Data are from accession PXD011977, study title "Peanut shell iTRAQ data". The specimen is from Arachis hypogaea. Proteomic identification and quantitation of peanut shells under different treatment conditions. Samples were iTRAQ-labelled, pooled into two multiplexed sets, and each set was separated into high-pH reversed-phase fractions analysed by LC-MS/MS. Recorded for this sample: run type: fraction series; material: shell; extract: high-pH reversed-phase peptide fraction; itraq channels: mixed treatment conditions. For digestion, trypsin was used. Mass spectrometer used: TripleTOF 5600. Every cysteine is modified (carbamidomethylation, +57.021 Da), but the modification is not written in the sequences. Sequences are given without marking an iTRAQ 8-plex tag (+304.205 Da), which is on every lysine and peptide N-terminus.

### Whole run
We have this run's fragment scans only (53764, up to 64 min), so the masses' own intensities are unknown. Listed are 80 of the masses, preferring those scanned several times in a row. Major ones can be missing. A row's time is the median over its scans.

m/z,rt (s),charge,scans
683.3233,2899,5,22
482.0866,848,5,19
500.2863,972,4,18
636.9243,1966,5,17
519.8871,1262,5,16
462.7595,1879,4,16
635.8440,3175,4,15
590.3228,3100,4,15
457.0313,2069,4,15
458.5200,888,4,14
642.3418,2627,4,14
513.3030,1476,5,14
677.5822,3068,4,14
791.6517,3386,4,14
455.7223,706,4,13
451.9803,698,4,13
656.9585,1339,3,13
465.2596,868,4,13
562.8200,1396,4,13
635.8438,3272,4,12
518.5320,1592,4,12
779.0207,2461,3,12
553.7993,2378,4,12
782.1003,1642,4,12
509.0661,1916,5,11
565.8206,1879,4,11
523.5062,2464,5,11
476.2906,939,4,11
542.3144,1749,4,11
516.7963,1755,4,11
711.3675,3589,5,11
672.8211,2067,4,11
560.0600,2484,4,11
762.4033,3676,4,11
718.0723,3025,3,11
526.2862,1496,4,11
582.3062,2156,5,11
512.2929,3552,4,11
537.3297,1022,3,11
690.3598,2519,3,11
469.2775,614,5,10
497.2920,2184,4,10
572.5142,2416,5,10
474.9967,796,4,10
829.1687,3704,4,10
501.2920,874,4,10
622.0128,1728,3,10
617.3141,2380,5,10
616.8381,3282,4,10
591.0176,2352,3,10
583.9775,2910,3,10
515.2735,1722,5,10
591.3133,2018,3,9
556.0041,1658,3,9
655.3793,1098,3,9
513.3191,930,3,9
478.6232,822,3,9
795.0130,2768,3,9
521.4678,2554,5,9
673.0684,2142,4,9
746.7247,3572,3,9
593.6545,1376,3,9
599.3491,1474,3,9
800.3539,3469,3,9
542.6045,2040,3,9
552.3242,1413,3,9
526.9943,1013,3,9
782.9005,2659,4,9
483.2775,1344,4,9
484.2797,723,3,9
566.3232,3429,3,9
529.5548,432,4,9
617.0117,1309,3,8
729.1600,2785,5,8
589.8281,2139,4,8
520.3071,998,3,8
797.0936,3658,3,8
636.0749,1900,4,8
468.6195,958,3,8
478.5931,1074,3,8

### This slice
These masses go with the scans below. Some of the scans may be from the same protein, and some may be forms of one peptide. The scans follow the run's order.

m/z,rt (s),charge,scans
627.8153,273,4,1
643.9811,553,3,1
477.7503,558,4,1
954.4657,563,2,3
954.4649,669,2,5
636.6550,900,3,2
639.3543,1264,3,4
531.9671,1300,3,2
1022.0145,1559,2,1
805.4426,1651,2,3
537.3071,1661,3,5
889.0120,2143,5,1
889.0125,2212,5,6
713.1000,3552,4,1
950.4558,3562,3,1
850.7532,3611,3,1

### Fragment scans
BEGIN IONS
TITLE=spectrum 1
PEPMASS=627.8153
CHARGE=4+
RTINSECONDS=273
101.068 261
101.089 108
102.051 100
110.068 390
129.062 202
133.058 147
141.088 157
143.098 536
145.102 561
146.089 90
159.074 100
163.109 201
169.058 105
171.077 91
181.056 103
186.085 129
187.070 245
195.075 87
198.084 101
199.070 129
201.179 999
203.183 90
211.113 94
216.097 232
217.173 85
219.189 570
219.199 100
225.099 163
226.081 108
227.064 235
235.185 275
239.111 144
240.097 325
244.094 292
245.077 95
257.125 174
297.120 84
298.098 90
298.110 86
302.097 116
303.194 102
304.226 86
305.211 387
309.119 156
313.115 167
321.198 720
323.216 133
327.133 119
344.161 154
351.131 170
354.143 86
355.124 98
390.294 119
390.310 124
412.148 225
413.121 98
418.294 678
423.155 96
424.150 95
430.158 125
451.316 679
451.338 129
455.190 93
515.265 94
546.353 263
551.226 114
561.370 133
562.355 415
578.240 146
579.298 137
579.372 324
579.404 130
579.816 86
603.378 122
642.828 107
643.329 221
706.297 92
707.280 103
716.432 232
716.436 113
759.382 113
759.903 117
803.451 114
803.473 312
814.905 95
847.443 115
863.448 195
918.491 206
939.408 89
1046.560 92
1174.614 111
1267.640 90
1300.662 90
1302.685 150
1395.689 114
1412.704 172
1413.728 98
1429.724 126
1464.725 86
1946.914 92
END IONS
Assignment: no confident match

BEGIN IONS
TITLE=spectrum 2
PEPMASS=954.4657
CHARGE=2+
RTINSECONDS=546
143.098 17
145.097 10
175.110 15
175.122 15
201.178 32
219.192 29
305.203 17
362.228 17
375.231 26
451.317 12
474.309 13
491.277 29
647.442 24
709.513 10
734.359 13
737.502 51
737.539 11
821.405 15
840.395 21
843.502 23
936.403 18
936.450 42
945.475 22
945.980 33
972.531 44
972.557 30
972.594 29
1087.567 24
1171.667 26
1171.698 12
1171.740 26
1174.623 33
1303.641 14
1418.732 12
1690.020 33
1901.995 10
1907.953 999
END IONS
Assignment: GENESDEQGAIVTVR [0.99]
From: a variant or close relative of Arachin 6 (A1DZF0)
What each peak is: 175.122 [y1] | 375.231 [y3] | 474.309 [y4] | 843.502 [y8] | 972.557 [y9] | 1087.567 [y10] | 1174.623 [y11] | 1303.641 [y12] | 362.228 [b1] | 491.277 [b2] | 734.359 [b4] | 821.405 [b5] | 936.403 [b6] | 945.475 [parent-H2O^2+] | 945.980 [parent-NH3^2+] | 1907.953 [parent]

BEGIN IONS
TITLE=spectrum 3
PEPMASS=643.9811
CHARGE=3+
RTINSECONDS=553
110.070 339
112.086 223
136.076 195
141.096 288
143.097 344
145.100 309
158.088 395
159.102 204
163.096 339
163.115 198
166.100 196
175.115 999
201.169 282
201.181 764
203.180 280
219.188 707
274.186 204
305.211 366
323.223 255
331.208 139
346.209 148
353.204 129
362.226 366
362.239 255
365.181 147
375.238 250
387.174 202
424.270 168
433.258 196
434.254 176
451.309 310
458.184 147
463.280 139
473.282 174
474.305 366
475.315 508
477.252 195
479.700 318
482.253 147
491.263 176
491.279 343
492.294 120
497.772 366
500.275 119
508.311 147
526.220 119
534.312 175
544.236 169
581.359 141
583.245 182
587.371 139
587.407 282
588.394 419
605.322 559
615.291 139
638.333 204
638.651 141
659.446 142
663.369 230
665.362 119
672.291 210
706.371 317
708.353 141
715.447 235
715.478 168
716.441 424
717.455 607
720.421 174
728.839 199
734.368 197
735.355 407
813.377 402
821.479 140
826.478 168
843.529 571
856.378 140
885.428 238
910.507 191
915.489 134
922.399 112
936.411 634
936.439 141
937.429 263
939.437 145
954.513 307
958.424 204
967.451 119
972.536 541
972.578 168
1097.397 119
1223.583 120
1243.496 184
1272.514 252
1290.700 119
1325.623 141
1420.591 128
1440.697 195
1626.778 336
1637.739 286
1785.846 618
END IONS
Relative to scan 2, this peptide measures about 22.00 Da heavier. Shared peaks include scan 2's b2, b4, b6, y1, y3 and y4. Moved by the same mass: scan 2's y12 to 1325.623.
Assignment: GENESDEQGAIVTVR and a sodium ion in place of a proton (+21.982 Da), position not fixed by the fragments [0.90]
From: a variant or close relative of Arachin 6 (A1DZF0)
What each peak is: 175.115 [y1] | 274.186 [y2] | 375.238 [y3] | 474.305 [y4] | 715.447 [y7] | 497.772 [y9^2+] | 1325.623 [y12] | 362.239 [b1] | 491.279 [b2] | 605.322 [b3] | 734.368 [b4] | 936.411 [b6] | 1272.514 [b9] | 826.478 [y8-NH3] | 463.280 [a2] | 706.371 [a4] | 112.086 [R-NH3 immonium] | 305.211 [tag ion]

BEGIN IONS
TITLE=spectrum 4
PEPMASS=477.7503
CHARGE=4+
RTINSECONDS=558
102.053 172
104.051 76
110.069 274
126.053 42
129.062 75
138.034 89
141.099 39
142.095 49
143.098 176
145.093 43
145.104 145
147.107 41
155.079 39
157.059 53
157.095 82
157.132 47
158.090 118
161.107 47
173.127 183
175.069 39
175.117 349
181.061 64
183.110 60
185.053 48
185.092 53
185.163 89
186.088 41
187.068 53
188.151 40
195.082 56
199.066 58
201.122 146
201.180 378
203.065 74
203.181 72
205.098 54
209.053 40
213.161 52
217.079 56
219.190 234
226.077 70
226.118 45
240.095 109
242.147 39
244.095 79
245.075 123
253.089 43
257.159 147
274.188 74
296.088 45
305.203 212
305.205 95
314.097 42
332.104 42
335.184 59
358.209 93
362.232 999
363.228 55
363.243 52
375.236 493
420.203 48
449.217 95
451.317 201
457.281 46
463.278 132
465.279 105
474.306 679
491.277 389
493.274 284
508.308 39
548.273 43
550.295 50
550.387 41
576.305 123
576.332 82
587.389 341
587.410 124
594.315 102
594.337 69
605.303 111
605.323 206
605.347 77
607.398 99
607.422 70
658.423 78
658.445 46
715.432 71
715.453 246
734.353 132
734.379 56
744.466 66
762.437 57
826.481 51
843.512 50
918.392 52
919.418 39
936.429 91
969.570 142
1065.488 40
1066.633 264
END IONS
The same neutral mass as scan 2, at another charge and at about the same time. Shared peaks include that scan's b1, b2, b4, y1, y3, y4 and y8.
Assignment: GENESDEQGAIVTVR [0.99]
From: a variant or close relative of Arachin 6 (A1DZF0)
What each peak is: 175.117 [y1] | 274.188 [y2] | 375.236 [y3] | 474.306 [y4] | 587.389 [y5] | 658.423 [y6] | 715.453 [y7] | 843.512 [y8] | 362.232 [b1] | 491.277 [b2] | 605.323 [b3] | 734.353 [b4] | 936.429 [b6] | 158.090 [y1-NH3] | 257.159 [y2-NH3] | 358.209 [y3-NH3] | 457.281 [y4-NH3] | 826.481 [y8-NH3] | 463.278 [a2]

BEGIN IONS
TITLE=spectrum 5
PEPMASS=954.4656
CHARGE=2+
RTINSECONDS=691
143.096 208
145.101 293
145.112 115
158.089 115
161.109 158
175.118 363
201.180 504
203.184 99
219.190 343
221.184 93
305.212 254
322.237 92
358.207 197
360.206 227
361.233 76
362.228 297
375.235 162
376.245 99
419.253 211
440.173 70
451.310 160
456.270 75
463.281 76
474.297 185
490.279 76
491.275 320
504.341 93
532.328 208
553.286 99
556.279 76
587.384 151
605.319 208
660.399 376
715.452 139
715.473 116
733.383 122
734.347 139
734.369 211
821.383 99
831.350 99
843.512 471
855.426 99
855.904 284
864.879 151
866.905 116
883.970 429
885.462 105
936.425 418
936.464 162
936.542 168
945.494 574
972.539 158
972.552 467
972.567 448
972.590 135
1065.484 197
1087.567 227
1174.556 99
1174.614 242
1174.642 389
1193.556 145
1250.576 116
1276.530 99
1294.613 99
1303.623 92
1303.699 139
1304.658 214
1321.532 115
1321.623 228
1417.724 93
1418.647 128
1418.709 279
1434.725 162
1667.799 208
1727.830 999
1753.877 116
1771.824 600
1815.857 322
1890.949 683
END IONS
The same precursor as scan 2, but 2 min later. Recurring here: that scan's b4, y1, y3, y4, y8, y9, y10 and y11.
Assignment: GENESDEQGAIVTVR [0.99]
From: a variant or close relative of Arachin 6 (A1DZF0)
What each peak is: 175.118 [y1] | 375.235 [y3] | 474.297 [y4] | 587.384 [y5] | 715.452 [y7] | 843.512 [y8] | 972.552 [y9] | 1087.567 [y10] | 1174.614 [y11] | 362.228 [b1] | 491.275 [b2] | 605.319 [b3] | 734.369 [b4] | 821.383 [b5] | 936.425 [b6] | 1065.484 [b7] | 358.207 [y3-NH3] | 463.281 [a2] | 945.494 [parent-H2O^2+] | 305.212 [tag ion]

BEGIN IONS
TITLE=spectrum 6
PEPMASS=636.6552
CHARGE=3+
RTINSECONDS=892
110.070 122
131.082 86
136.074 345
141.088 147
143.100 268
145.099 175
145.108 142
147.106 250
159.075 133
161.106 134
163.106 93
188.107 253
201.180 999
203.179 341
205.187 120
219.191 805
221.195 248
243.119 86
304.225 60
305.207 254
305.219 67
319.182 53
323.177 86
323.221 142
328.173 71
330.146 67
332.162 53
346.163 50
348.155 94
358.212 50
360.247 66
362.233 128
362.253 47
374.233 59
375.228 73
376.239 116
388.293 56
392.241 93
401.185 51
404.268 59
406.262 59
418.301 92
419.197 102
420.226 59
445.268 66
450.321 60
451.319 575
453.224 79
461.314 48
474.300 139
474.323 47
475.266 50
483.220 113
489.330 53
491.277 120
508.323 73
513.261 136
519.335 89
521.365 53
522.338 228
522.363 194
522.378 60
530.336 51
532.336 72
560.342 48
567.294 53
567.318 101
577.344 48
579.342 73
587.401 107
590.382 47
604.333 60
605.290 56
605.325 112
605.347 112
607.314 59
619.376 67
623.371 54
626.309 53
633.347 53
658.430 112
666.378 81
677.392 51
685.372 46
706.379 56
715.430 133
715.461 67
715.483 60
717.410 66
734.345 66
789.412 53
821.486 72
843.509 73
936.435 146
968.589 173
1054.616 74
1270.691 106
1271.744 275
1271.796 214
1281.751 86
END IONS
The same neutral mass as scan 2, at another charge, but 6 min later. The peaks in common include scan 2's b1, b2, y3, y4 and y8.
Assignment: GENESDEQGAIVTVR [0.90]
From: a variant or close relative of Arachin 6 (A1DZF0)
What each peak is: 375.228 [y3] | 474.300 [y4] | 658.430 [y6] | 843.509 [y8] | 362.233 [b1] | 491.277 [b2] | 605.325 [b3] | 936.435 [b6] | 358.212 [y3-NH3]

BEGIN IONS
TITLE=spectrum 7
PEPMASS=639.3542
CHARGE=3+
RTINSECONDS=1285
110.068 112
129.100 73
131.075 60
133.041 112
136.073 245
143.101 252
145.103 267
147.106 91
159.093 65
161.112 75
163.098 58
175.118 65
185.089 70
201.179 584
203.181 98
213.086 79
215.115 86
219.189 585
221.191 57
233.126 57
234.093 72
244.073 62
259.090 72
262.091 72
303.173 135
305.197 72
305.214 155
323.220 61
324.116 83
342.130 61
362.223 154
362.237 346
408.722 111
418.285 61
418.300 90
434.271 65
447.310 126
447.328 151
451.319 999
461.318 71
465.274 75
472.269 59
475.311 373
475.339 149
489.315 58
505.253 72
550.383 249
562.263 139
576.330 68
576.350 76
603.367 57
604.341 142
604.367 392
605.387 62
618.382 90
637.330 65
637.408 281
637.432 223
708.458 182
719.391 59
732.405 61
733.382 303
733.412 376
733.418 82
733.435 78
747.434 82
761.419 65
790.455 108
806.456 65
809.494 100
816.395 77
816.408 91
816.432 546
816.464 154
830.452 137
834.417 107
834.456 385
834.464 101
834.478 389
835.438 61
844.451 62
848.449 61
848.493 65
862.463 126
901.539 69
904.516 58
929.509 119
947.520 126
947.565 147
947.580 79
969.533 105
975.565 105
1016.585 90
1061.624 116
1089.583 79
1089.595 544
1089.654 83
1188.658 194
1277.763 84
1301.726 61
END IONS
Assignment: GIEETICTASVK [0.99]
From: a variant or close relative of Arachin 6 (A1DZF0)
What each peak is: 451.319 [y1] | 550.383 [y2] | 637.408 [y3] | 708.458 [y4] | 809.494 [y5] | 969.533 [y6] | 362.237 [b1] | 475.311 [b2] | 604.367 [b3] | 733.412 [b4] | 834.456 [b5] | 947.520 [b6] | 816.432 [b5-H2O] | 929.509 [b6-H2O] | 447.328 [a2] | 806.456 [a5] | 305.214 [tag ion]

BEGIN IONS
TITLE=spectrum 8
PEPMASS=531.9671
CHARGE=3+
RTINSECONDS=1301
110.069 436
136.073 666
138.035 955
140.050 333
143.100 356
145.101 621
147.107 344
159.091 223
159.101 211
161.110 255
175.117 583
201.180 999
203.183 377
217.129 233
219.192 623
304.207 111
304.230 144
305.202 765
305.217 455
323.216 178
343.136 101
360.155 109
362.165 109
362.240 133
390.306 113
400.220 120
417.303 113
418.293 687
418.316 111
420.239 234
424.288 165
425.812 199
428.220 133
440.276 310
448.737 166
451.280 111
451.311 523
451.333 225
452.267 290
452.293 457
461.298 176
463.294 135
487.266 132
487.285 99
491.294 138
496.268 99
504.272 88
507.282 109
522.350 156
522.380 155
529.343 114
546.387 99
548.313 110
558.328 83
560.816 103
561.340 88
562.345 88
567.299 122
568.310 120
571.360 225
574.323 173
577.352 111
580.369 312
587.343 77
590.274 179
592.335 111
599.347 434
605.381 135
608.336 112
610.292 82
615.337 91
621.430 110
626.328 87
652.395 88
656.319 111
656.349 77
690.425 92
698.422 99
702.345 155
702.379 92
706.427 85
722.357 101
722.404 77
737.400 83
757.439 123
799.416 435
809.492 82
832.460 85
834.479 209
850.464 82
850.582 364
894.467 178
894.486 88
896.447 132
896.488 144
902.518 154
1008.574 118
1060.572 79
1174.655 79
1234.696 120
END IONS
Assignment: FFVPPSQQSPR [0.90]
From: a variant or close relative of Arachin 6 (A1DZF0)
What each peak is: 175.117 [y1] | 487.266 [y4] | 702.345 [y6] | 799.416 [y7] | 896.447 [y8] | 448.737 [y8^2+] | 599.347 [b2] | 698.422 [b3] | 424.288 [a1] | 571.360 [a2]

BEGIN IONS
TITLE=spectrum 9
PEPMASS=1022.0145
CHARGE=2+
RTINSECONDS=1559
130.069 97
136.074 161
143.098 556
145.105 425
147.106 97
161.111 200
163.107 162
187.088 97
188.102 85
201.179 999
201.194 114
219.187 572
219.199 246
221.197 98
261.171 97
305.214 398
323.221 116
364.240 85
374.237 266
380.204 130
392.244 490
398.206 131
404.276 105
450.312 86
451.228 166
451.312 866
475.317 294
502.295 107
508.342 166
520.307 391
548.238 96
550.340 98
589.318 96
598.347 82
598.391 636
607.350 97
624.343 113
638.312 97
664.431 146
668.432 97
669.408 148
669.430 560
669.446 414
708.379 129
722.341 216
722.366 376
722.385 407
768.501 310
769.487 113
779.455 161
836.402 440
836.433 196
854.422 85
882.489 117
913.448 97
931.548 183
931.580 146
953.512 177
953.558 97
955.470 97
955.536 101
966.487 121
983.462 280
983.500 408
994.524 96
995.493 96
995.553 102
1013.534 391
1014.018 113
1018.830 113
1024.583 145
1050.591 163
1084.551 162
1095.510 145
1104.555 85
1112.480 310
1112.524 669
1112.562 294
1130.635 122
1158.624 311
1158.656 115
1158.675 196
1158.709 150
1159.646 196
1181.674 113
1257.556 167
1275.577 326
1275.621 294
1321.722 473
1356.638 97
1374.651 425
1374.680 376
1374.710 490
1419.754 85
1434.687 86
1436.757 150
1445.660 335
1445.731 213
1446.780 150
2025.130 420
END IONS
Assignment: SQSDNFEYVAFK [0.99]
From: a variant or close relative of Arachin 6 (A1DZF0)
What each peak is: 451.312 [y1] | 598.391 [y2] | 669.430 [y3] | 768.501 [y4] | 931.548 [y5] | 1321.722 [y8] | 1436.757 [y9] | 392.244 [b1] | 520.307 [b2] | 722.366 [b4] | 836.402 [b5] | 983.462 [b6] | 1112.524 [b7] | 1275.577 [b8] | 1374.651 [b9] | 1445.660 [b10] | 502.295 [b2-H2O] | 589.318 [b3-H2O] | 1095.510 [b7-NH3] | 1257.556 [b8-H2O] | 1356.638 [b9-H2O] | 1013.534 [parent-NH3^2+] | 136.074 [Y immonium] | 305.214 [tag ion]

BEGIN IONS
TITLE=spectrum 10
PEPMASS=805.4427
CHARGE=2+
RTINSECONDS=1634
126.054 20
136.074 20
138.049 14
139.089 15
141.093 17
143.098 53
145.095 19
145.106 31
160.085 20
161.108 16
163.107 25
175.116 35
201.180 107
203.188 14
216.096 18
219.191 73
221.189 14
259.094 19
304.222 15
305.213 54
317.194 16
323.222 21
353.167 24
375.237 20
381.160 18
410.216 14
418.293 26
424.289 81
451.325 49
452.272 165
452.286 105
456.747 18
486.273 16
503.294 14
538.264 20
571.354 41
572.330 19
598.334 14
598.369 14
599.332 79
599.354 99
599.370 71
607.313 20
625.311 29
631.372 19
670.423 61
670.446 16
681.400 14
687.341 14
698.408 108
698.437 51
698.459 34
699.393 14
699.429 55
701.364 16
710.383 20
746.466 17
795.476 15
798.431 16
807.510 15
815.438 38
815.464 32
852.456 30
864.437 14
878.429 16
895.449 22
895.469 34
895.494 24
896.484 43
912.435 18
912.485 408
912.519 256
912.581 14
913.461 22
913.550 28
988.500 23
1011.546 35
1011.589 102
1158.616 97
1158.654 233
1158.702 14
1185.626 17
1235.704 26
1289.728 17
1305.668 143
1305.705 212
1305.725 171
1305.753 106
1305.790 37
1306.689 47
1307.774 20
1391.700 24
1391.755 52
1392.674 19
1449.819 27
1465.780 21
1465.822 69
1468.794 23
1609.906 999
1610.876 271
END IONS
Assignment: FFVPPSQQSLR [0.99]
From: a variant or close relative of Arachin 6 (A1DZF0)
What each peak is: 175.116 [y1] | 375.237 [y3] | 503.294 [y4] | 815.438 [y7] | 912.485 [y8] | 456.747 [y8^2+] | 1011.546 [y9] | 1158.616 [y10] | 452.286 [b1] | 599.354 [b2] | 698.408 [b3] | 795.476 [b4] | 486.273 [y4-NH3] | 701.364 [y6-NH3] | 895.469 [y8-NH3] | 1305.668 [b9-NH3] | 424.289 [a1] | 571.354 [a2] | 670.423 [a3] | 1609.906 [parent] | 538.264 [internal PPSQQ] | 305.213 [tag ion]

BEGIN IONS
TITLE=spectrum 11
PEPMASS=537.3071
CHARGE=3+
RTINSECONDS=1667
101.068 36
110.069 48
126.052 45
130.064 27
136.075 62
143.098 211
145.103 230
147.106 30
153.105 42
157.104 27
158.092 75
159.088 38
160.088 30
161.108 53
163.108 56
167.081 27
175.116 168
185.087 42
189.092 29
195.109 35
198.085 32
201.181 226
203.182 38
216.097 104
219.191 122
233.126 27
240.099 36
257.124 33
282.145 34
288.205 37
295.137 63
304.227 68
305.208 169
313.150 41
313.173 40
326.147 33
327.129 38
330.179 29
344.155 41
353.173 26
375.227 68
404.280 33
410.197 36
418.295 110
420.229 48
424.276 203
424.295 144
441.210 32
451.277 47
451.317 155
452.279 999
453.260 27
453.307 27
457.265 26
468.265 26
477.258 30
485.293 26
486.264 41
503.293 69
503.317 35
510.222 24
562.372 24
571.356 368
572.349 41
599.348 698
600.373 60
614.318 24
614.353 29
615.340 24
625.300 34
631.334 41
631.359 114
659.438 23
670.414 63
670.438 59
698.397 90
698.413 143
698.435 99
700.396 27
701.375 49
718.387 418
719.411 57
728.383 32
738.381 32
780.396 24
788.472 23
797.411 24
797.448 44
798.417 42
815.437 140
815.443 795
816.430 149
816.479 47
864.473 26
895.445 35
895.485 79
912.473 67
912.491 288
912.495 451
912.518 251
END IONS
The same neutral mass as scan 10, in a different charge state. Recurring here: scan 10's b1, b2, b3, y1, y4, y7 and y8.
Assignment: FFVPPSQQSLR [0.99]
From: a variant or close relative of Arachin 6 (A1DZF0)
What each peak is: 175.116 [y1] | 288.205 [y2] | 503.293 [y4] | 631.359 [y5] | 718.387 [y6] | 815.437 [y7] | 912.491 [y8] | 452.279 [b1] | 599.348 [b2] | 698.413 [b3] | 158.092 [y1-NH3] | 485.293 [y4-H2O] | 486.264 [y4-NH3] | 614.318 [y5-NH3] | 797.411 [y7-H2O] | 798.417 [y7-NH3] | 571.356 [a2] | 670.414 [a3] | 282.145 [internal PPS] | 313.150 [internal PSQ] | 326.147 [internal SQQ-H2O] | 344.155 [internal SQQ] | 441.210 [internal PSQQ]

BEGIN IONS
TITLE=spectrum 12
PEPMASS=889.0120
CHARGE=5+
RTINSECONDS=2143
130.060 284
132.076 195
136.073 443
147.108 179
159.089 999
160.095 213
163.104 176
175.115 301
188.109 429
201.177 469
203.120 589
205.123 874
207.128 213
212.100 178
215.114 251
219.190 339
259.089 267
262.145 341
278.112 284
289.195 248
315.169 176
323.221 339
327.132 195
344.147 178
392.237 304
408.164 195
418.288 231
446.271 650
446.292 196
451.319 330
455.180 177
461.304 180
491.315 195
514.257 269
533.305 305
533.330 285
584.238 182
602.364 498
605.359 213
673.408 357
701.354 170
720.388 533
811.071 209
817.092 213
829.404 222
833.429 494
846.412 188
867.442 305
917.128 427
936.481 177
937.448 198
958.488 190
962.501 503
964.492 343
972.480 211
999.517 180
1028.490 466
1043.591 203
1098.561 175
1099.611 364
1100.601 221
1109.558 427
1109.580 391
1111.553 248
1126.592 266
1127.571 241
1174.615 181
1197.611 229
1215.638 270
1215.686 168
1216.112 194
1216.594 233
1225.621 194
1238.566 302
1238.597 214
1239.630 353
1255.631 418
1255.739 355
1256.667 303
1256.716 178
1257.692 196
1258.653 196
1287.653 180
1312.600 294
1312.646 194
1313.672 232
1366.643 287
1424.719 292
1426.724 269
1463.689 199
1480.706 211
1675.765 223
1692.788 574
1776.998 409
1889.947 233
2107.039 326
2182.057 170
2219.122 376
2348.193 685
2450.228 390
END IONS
Assignment: LN[Deamidated]AQRPDN[Deamidated]RIESEGGYIETWNPNNQEFECAGVALSR [0.40]; else LN[Deamidated]AQRPDN[Deamidated]RLESEGGYIETWNPNNQEFECAGVALSR [0.40]
From: Arachin 6 (A1DZF0), if the peptide is right
What each peak is, assuming the first: 446.271 [y4] | 602.364 [y6] | 673.408 [y7] | 833.429 [y8] | 1109.558 [y10] | 1238.597 [y11] | 1366.643 [y12] | 1480.706 [y13] | 846.412 [y15^2+] | 533.330 [b2] | 1100.601 [b7] | 1215.638 [b8] | 972.480 [b15^2+] | 2107.039 [b16] | 2450.228 [b19] | 1225.621 [b19^2+] | 1111.553 [b26^3+] | 1463.689 [y13-NH3] | 1197.611 [b8-H2O] | 1216.594 [b19-H2O^2+] | 136.073 [Y immonium] | 159.089 [W immonium]

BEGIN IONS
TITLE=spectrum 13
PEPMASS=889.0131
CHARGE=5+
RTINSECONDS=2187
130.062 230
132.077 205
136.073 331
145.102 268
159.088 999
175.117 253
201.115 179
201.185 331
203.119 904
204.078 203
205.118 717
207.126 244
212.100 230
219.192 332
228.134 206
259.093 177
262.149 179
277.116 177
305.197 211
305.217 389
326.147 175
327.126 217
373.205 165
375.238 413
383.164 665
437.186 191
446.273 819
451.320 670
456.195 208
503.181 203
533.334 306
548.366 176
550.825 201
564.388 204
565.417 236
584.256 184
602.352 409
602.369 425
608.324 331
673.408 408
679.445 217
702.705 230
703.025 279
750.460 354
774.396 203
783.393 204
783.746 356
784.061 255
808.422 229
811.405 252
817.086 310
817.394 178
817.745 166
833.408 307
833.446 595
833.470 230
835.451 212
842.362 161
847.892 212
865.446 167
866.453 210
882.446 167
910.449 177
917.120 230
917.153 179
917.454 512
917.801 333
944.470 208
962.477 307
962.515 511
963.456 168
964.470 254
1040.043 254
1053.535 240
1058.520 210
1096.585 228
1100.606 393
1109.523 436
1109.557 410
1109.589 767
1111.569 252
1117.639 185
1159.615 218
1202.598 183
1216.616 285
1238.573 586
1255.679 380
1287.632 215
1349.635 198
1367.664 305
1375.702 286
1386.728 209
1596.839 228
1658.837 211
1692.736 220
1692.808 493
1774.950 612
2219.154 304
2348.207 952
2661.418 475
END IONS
Assignment: LN[Deamidated]AQRPDNRIESEGGYIETWNPNNQEFECAGVALSR via the M+1 peak [0.20]; else LN[Deamidated]AQRPDNRIESEGGYIETWNPN[Deamidated]NQEFECAGVALSR [0.15]; else LN[Deamidated]AQRPDNRLESEGGYIETWNPN[Deamidated]NQEFECAGVALSR [0.15]; else LN[Deamidated]AQRPDNRIESEGGYIETWN[Deamidated]PNNQEFECAGVALSR [0.10]
From: Arachin 6 (A1DZF0), if the peptide is right
What each peak is, assuming the first: 175.117 [y1] | 262.149 [y2] | 375.238 [y3] | 446.273 [y4] | 602.369 [y6] | 673.408 [y7] | 833.446 [y8] | 962.477 [y9] | 1109.557 [y10] | 1238.573 [y11] | 533.334 [b2] | 1100.606 [b7] | 1053.535 [b16^2+] | 702.705 [b16^3+] | 2219.154 [b17] | 2348.207 [b18] | 783.393 [b18^3+] | 817.086 [b19^3+] | 917.120 [b21^3+] | 944.470 [y9-H2O] | 1349.635 [y12-NH3] | 1216.616 [b19-NH3^2+] | 228.134 [internal AGV] | 326.147 [internal NPN] | 136.073 [Y immonium] | 917.454 [b21^3+ M+1]

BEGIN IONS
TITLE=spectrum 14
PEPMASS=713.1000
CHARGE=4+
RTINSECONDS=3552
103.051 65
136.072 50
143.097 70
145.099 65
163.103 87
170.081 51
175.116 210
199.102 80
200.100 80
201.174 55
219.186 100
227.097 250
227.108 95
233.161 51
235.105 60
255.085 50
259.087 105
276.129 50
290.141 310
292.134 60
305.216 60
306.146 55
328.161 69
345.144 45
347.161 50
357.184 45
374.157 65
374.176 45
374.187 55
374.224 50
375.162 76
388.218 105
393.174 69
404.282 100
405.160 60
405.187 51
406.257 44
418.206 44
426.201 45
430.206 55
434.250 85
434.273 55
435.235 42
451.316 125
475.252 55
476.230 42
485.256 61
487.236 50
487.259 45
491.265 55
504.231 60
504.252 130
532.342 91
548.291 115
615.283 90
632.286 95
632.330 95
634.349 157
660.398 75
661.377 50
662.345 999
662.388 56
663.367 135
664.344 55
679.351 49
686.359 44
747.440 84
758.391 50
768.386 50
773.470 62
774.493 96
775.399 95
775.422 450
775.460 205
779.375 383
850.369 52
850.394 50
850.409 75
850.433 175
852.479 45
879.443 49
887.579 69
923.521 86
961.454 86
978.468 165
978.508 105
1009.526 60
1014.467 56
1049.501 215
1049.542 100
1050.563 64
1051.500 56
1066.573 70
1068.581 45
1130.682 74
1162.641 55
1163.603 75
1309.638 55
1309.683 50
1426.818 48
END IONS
Assignment: EGGNIFSGFTPEFLAQAFQVDDR [0.99]
From: a variant or close relative of Arachin 6 (A1DZF0)
What each peak is: 175.116 [y1] | 290.141 [y2] | 779.375 [y6] | 850.409 [y7] | 978.468 [y8] | 1049.501 [y9] | 1309.638 [y11] | 768.386 [y13^2+] | 434.250 [b1] | 548.291 [b3] | 662.345 [b4] | 775.422 [b5] | 1009.526 [b7] | 615.283 [y5-NH3] | 961.454 [y8-NH3] | 758.391 [b5-NH3] | 406.257 [a1] | 634.349 [a4] | 306.146 [internal GFT] | 393.174 [internal SGFT] | 418.206 [internal AQAF] | 487.259 [internal PEFL]

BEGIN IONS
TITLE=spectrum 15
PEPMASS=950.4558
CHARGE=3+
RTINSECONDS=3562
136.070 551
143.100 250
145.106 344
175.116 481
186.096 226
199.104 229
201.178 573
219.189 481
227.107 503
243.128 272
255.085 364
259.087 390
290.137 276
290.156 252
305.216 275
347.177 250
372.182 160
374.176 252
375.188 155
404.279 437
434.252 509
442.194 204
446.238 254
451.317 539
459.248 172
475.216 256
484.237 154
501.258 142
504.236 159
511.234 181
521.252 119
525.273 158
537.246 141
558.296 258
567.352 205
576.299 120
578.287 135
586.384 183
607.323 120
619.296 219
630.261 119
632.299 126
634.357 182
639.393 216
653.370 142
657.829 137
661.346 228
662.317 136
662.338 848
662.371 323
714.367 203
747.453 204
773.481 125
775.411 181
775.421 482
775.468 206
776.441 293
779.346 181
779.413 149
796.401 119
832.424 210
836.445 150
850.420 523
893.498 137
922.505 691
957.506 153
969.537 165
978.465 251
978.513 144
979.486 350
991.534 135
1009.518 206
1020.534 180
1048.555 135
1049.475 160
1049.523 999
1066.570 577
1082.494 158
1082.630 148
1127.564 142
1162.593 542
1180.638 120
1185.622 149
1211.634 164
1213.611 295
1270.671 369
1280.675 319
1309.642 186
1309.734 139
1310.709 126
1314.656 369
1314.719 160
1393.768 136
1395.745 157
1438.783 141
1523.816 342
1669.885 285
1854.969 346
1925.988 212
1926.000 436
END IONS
The same neutral mass as scan 14, in a different charge state and at about the same time. Recurring here: scan 14's b1, b4, b5, b7, y1, y7, y8 and y11.
Assignment: EGGNIFSGFTPEFLAQAFQVDDR [0.99]
From: a variant or close relative of Arachin 6 (A1DZF0)
What each peak is: 175.116 [y1] | 504.236 [y4] | 632.299 [y5] | 850.420 [y7] | 978.465 [y8] | 1049.475 [y9] | 1162.593 [y10] | 1309.642 [y11] | 434.252 [b1] | 662.338 [b4] | 775.421 [b5] | 922.505 [b6] | 1009.518 [b7] | 1213.611 [b9] | 1314.656 [b10] | 1049.523 [b8-NH3] | 1185.622 [a9] | 446.238 [internal AFQV] | 475.216 [internal FTPE]

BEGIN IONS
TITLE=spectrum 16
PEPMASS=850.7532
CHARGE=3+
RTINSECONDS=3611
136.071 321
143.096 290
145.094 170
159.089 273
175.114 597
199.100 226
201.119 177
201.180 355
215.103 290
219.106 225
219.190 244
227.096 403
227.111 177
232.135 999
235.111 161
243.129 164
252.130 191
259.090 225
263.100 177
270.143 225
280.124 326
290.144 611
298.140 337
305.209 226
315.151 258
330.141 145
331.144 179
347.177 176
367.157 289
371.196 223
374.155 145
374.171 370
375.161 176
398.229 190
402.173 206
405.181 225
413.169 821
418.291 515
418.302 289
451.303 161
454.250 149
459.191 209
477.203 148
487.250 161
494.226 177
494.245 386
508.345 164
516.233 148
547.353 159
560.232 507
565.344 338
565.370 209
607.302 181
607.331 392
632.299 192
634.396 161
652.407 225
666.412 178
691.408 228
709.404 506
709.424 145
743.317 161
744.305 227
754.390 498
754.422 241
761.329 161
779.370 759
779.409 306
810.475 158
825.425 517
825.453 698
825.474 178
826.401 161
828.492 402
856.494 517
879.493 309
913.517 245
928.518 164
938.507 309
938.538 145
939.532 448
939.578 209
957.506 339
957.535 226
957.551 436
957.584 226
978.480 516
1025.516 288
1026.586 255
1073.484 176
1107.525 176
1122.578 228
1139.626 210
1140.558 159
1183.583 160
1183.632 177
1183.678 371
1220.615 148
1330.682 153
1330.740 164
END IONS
Assignment: IFSGFTPEFLEQAFQVDDR [0.99]
From: a variant or close relative of Arachin 6 (A1DZF0)
What each peak is: 290.144 [y2] | 405.181 [y3] | 632.299 [y5] | 779.370 [y6] | 978.480 [y8] | 1107.525 [y9] | 1220.615 [y10] | 418.302 [b1] | 565.370 [b2] | 652.407 [b3] | 709.424 [b4] | 856.494 [b5] | 957.535 [b6] | 1183.632 [b8] | 1330.682 [b9] | 547.353 [b2-H2O] | 634.396 [b3-H2O] | 691.408 [b4-H2O] | 939.532 [b6-H2O]

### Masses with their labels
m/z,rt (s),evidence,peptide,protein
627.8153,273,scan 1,unlabelled,-
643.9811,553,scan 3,GENESDEQGAIVTVR with a sodium ion in place of a proton (+21.982 Da) (unlocalised),a variant or close relative of Arachin 6 (A1DZF0)
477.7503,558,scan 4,GENESDEQGAIVTVR,a variant or close relative of Arachin 6 (A1DZF0)
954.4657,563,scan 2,GENESDEQGAIVTVR,a variant or close relative of Arachin 6 (A1DZF0)
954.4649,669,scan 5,GENESDEQGAIVTVR,a variant or close relative of Arachin 6 (A1DZF0)
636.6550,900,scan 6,GENESDEQGAIVTVR,a variant or close relative of Arachin 6 (A1DZF0)
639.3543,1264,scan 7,GIEETICTASVK,a variant or close relative of Arachin 6 (A1DZF0)
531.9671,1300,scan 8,FFVPPSQQSPR,a variant or close relative of Arachin 6 (A1DZF0)
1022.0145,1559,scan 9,SQSDNFEYVAFK,a variant or close relative of Arachin 6 (A1DZF0)
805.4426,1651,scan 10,FFVPPSQQSLR,a variant or close relative of Arachin 6 (A1DZF0)
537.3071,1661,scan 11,FFVPPSQQSLR,a variant or close relative of Arachin 6 (A1DZF0)
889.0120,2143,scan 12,LN[Deamidated]AQRPDN[Deamidated]RIESEGGYIETWNPNNQEFECAGVALSR (only a guess),"Arachin 6 (A1DZF0), if the peptide is right"
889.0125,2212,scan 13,LN[Deamidated]AQRPDNRIESEGGYIETWNPNNQEFECAGVALSR via the M+1 peak (only a guess),"Arachin 6 (A1DZF0), if the peptide is right"
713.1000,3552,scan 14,EGGNIFSGFTPEFLAQAFQVDDR,a variant or close relative of Arachin 6 (A1DZF0)
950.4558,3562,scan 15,EGGNIFSGFTPEFLAQAFQVDDR,a variant or close relative of Arachin 6 (A1DZF0)
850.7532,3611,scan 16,IFSGFTPEFLEQAFQVDDR,a variant or close relative of Arachin 6 (A1DZF0)

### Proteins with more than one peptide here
- Scans 2, 3, 4, 5, 6, 7, 8, 9, 10, 11, 14, 15 and 16: 7 peptides of Arachin 6 (A1DZF0) or of its close relatives. Scans 12 and 13 may belong here too.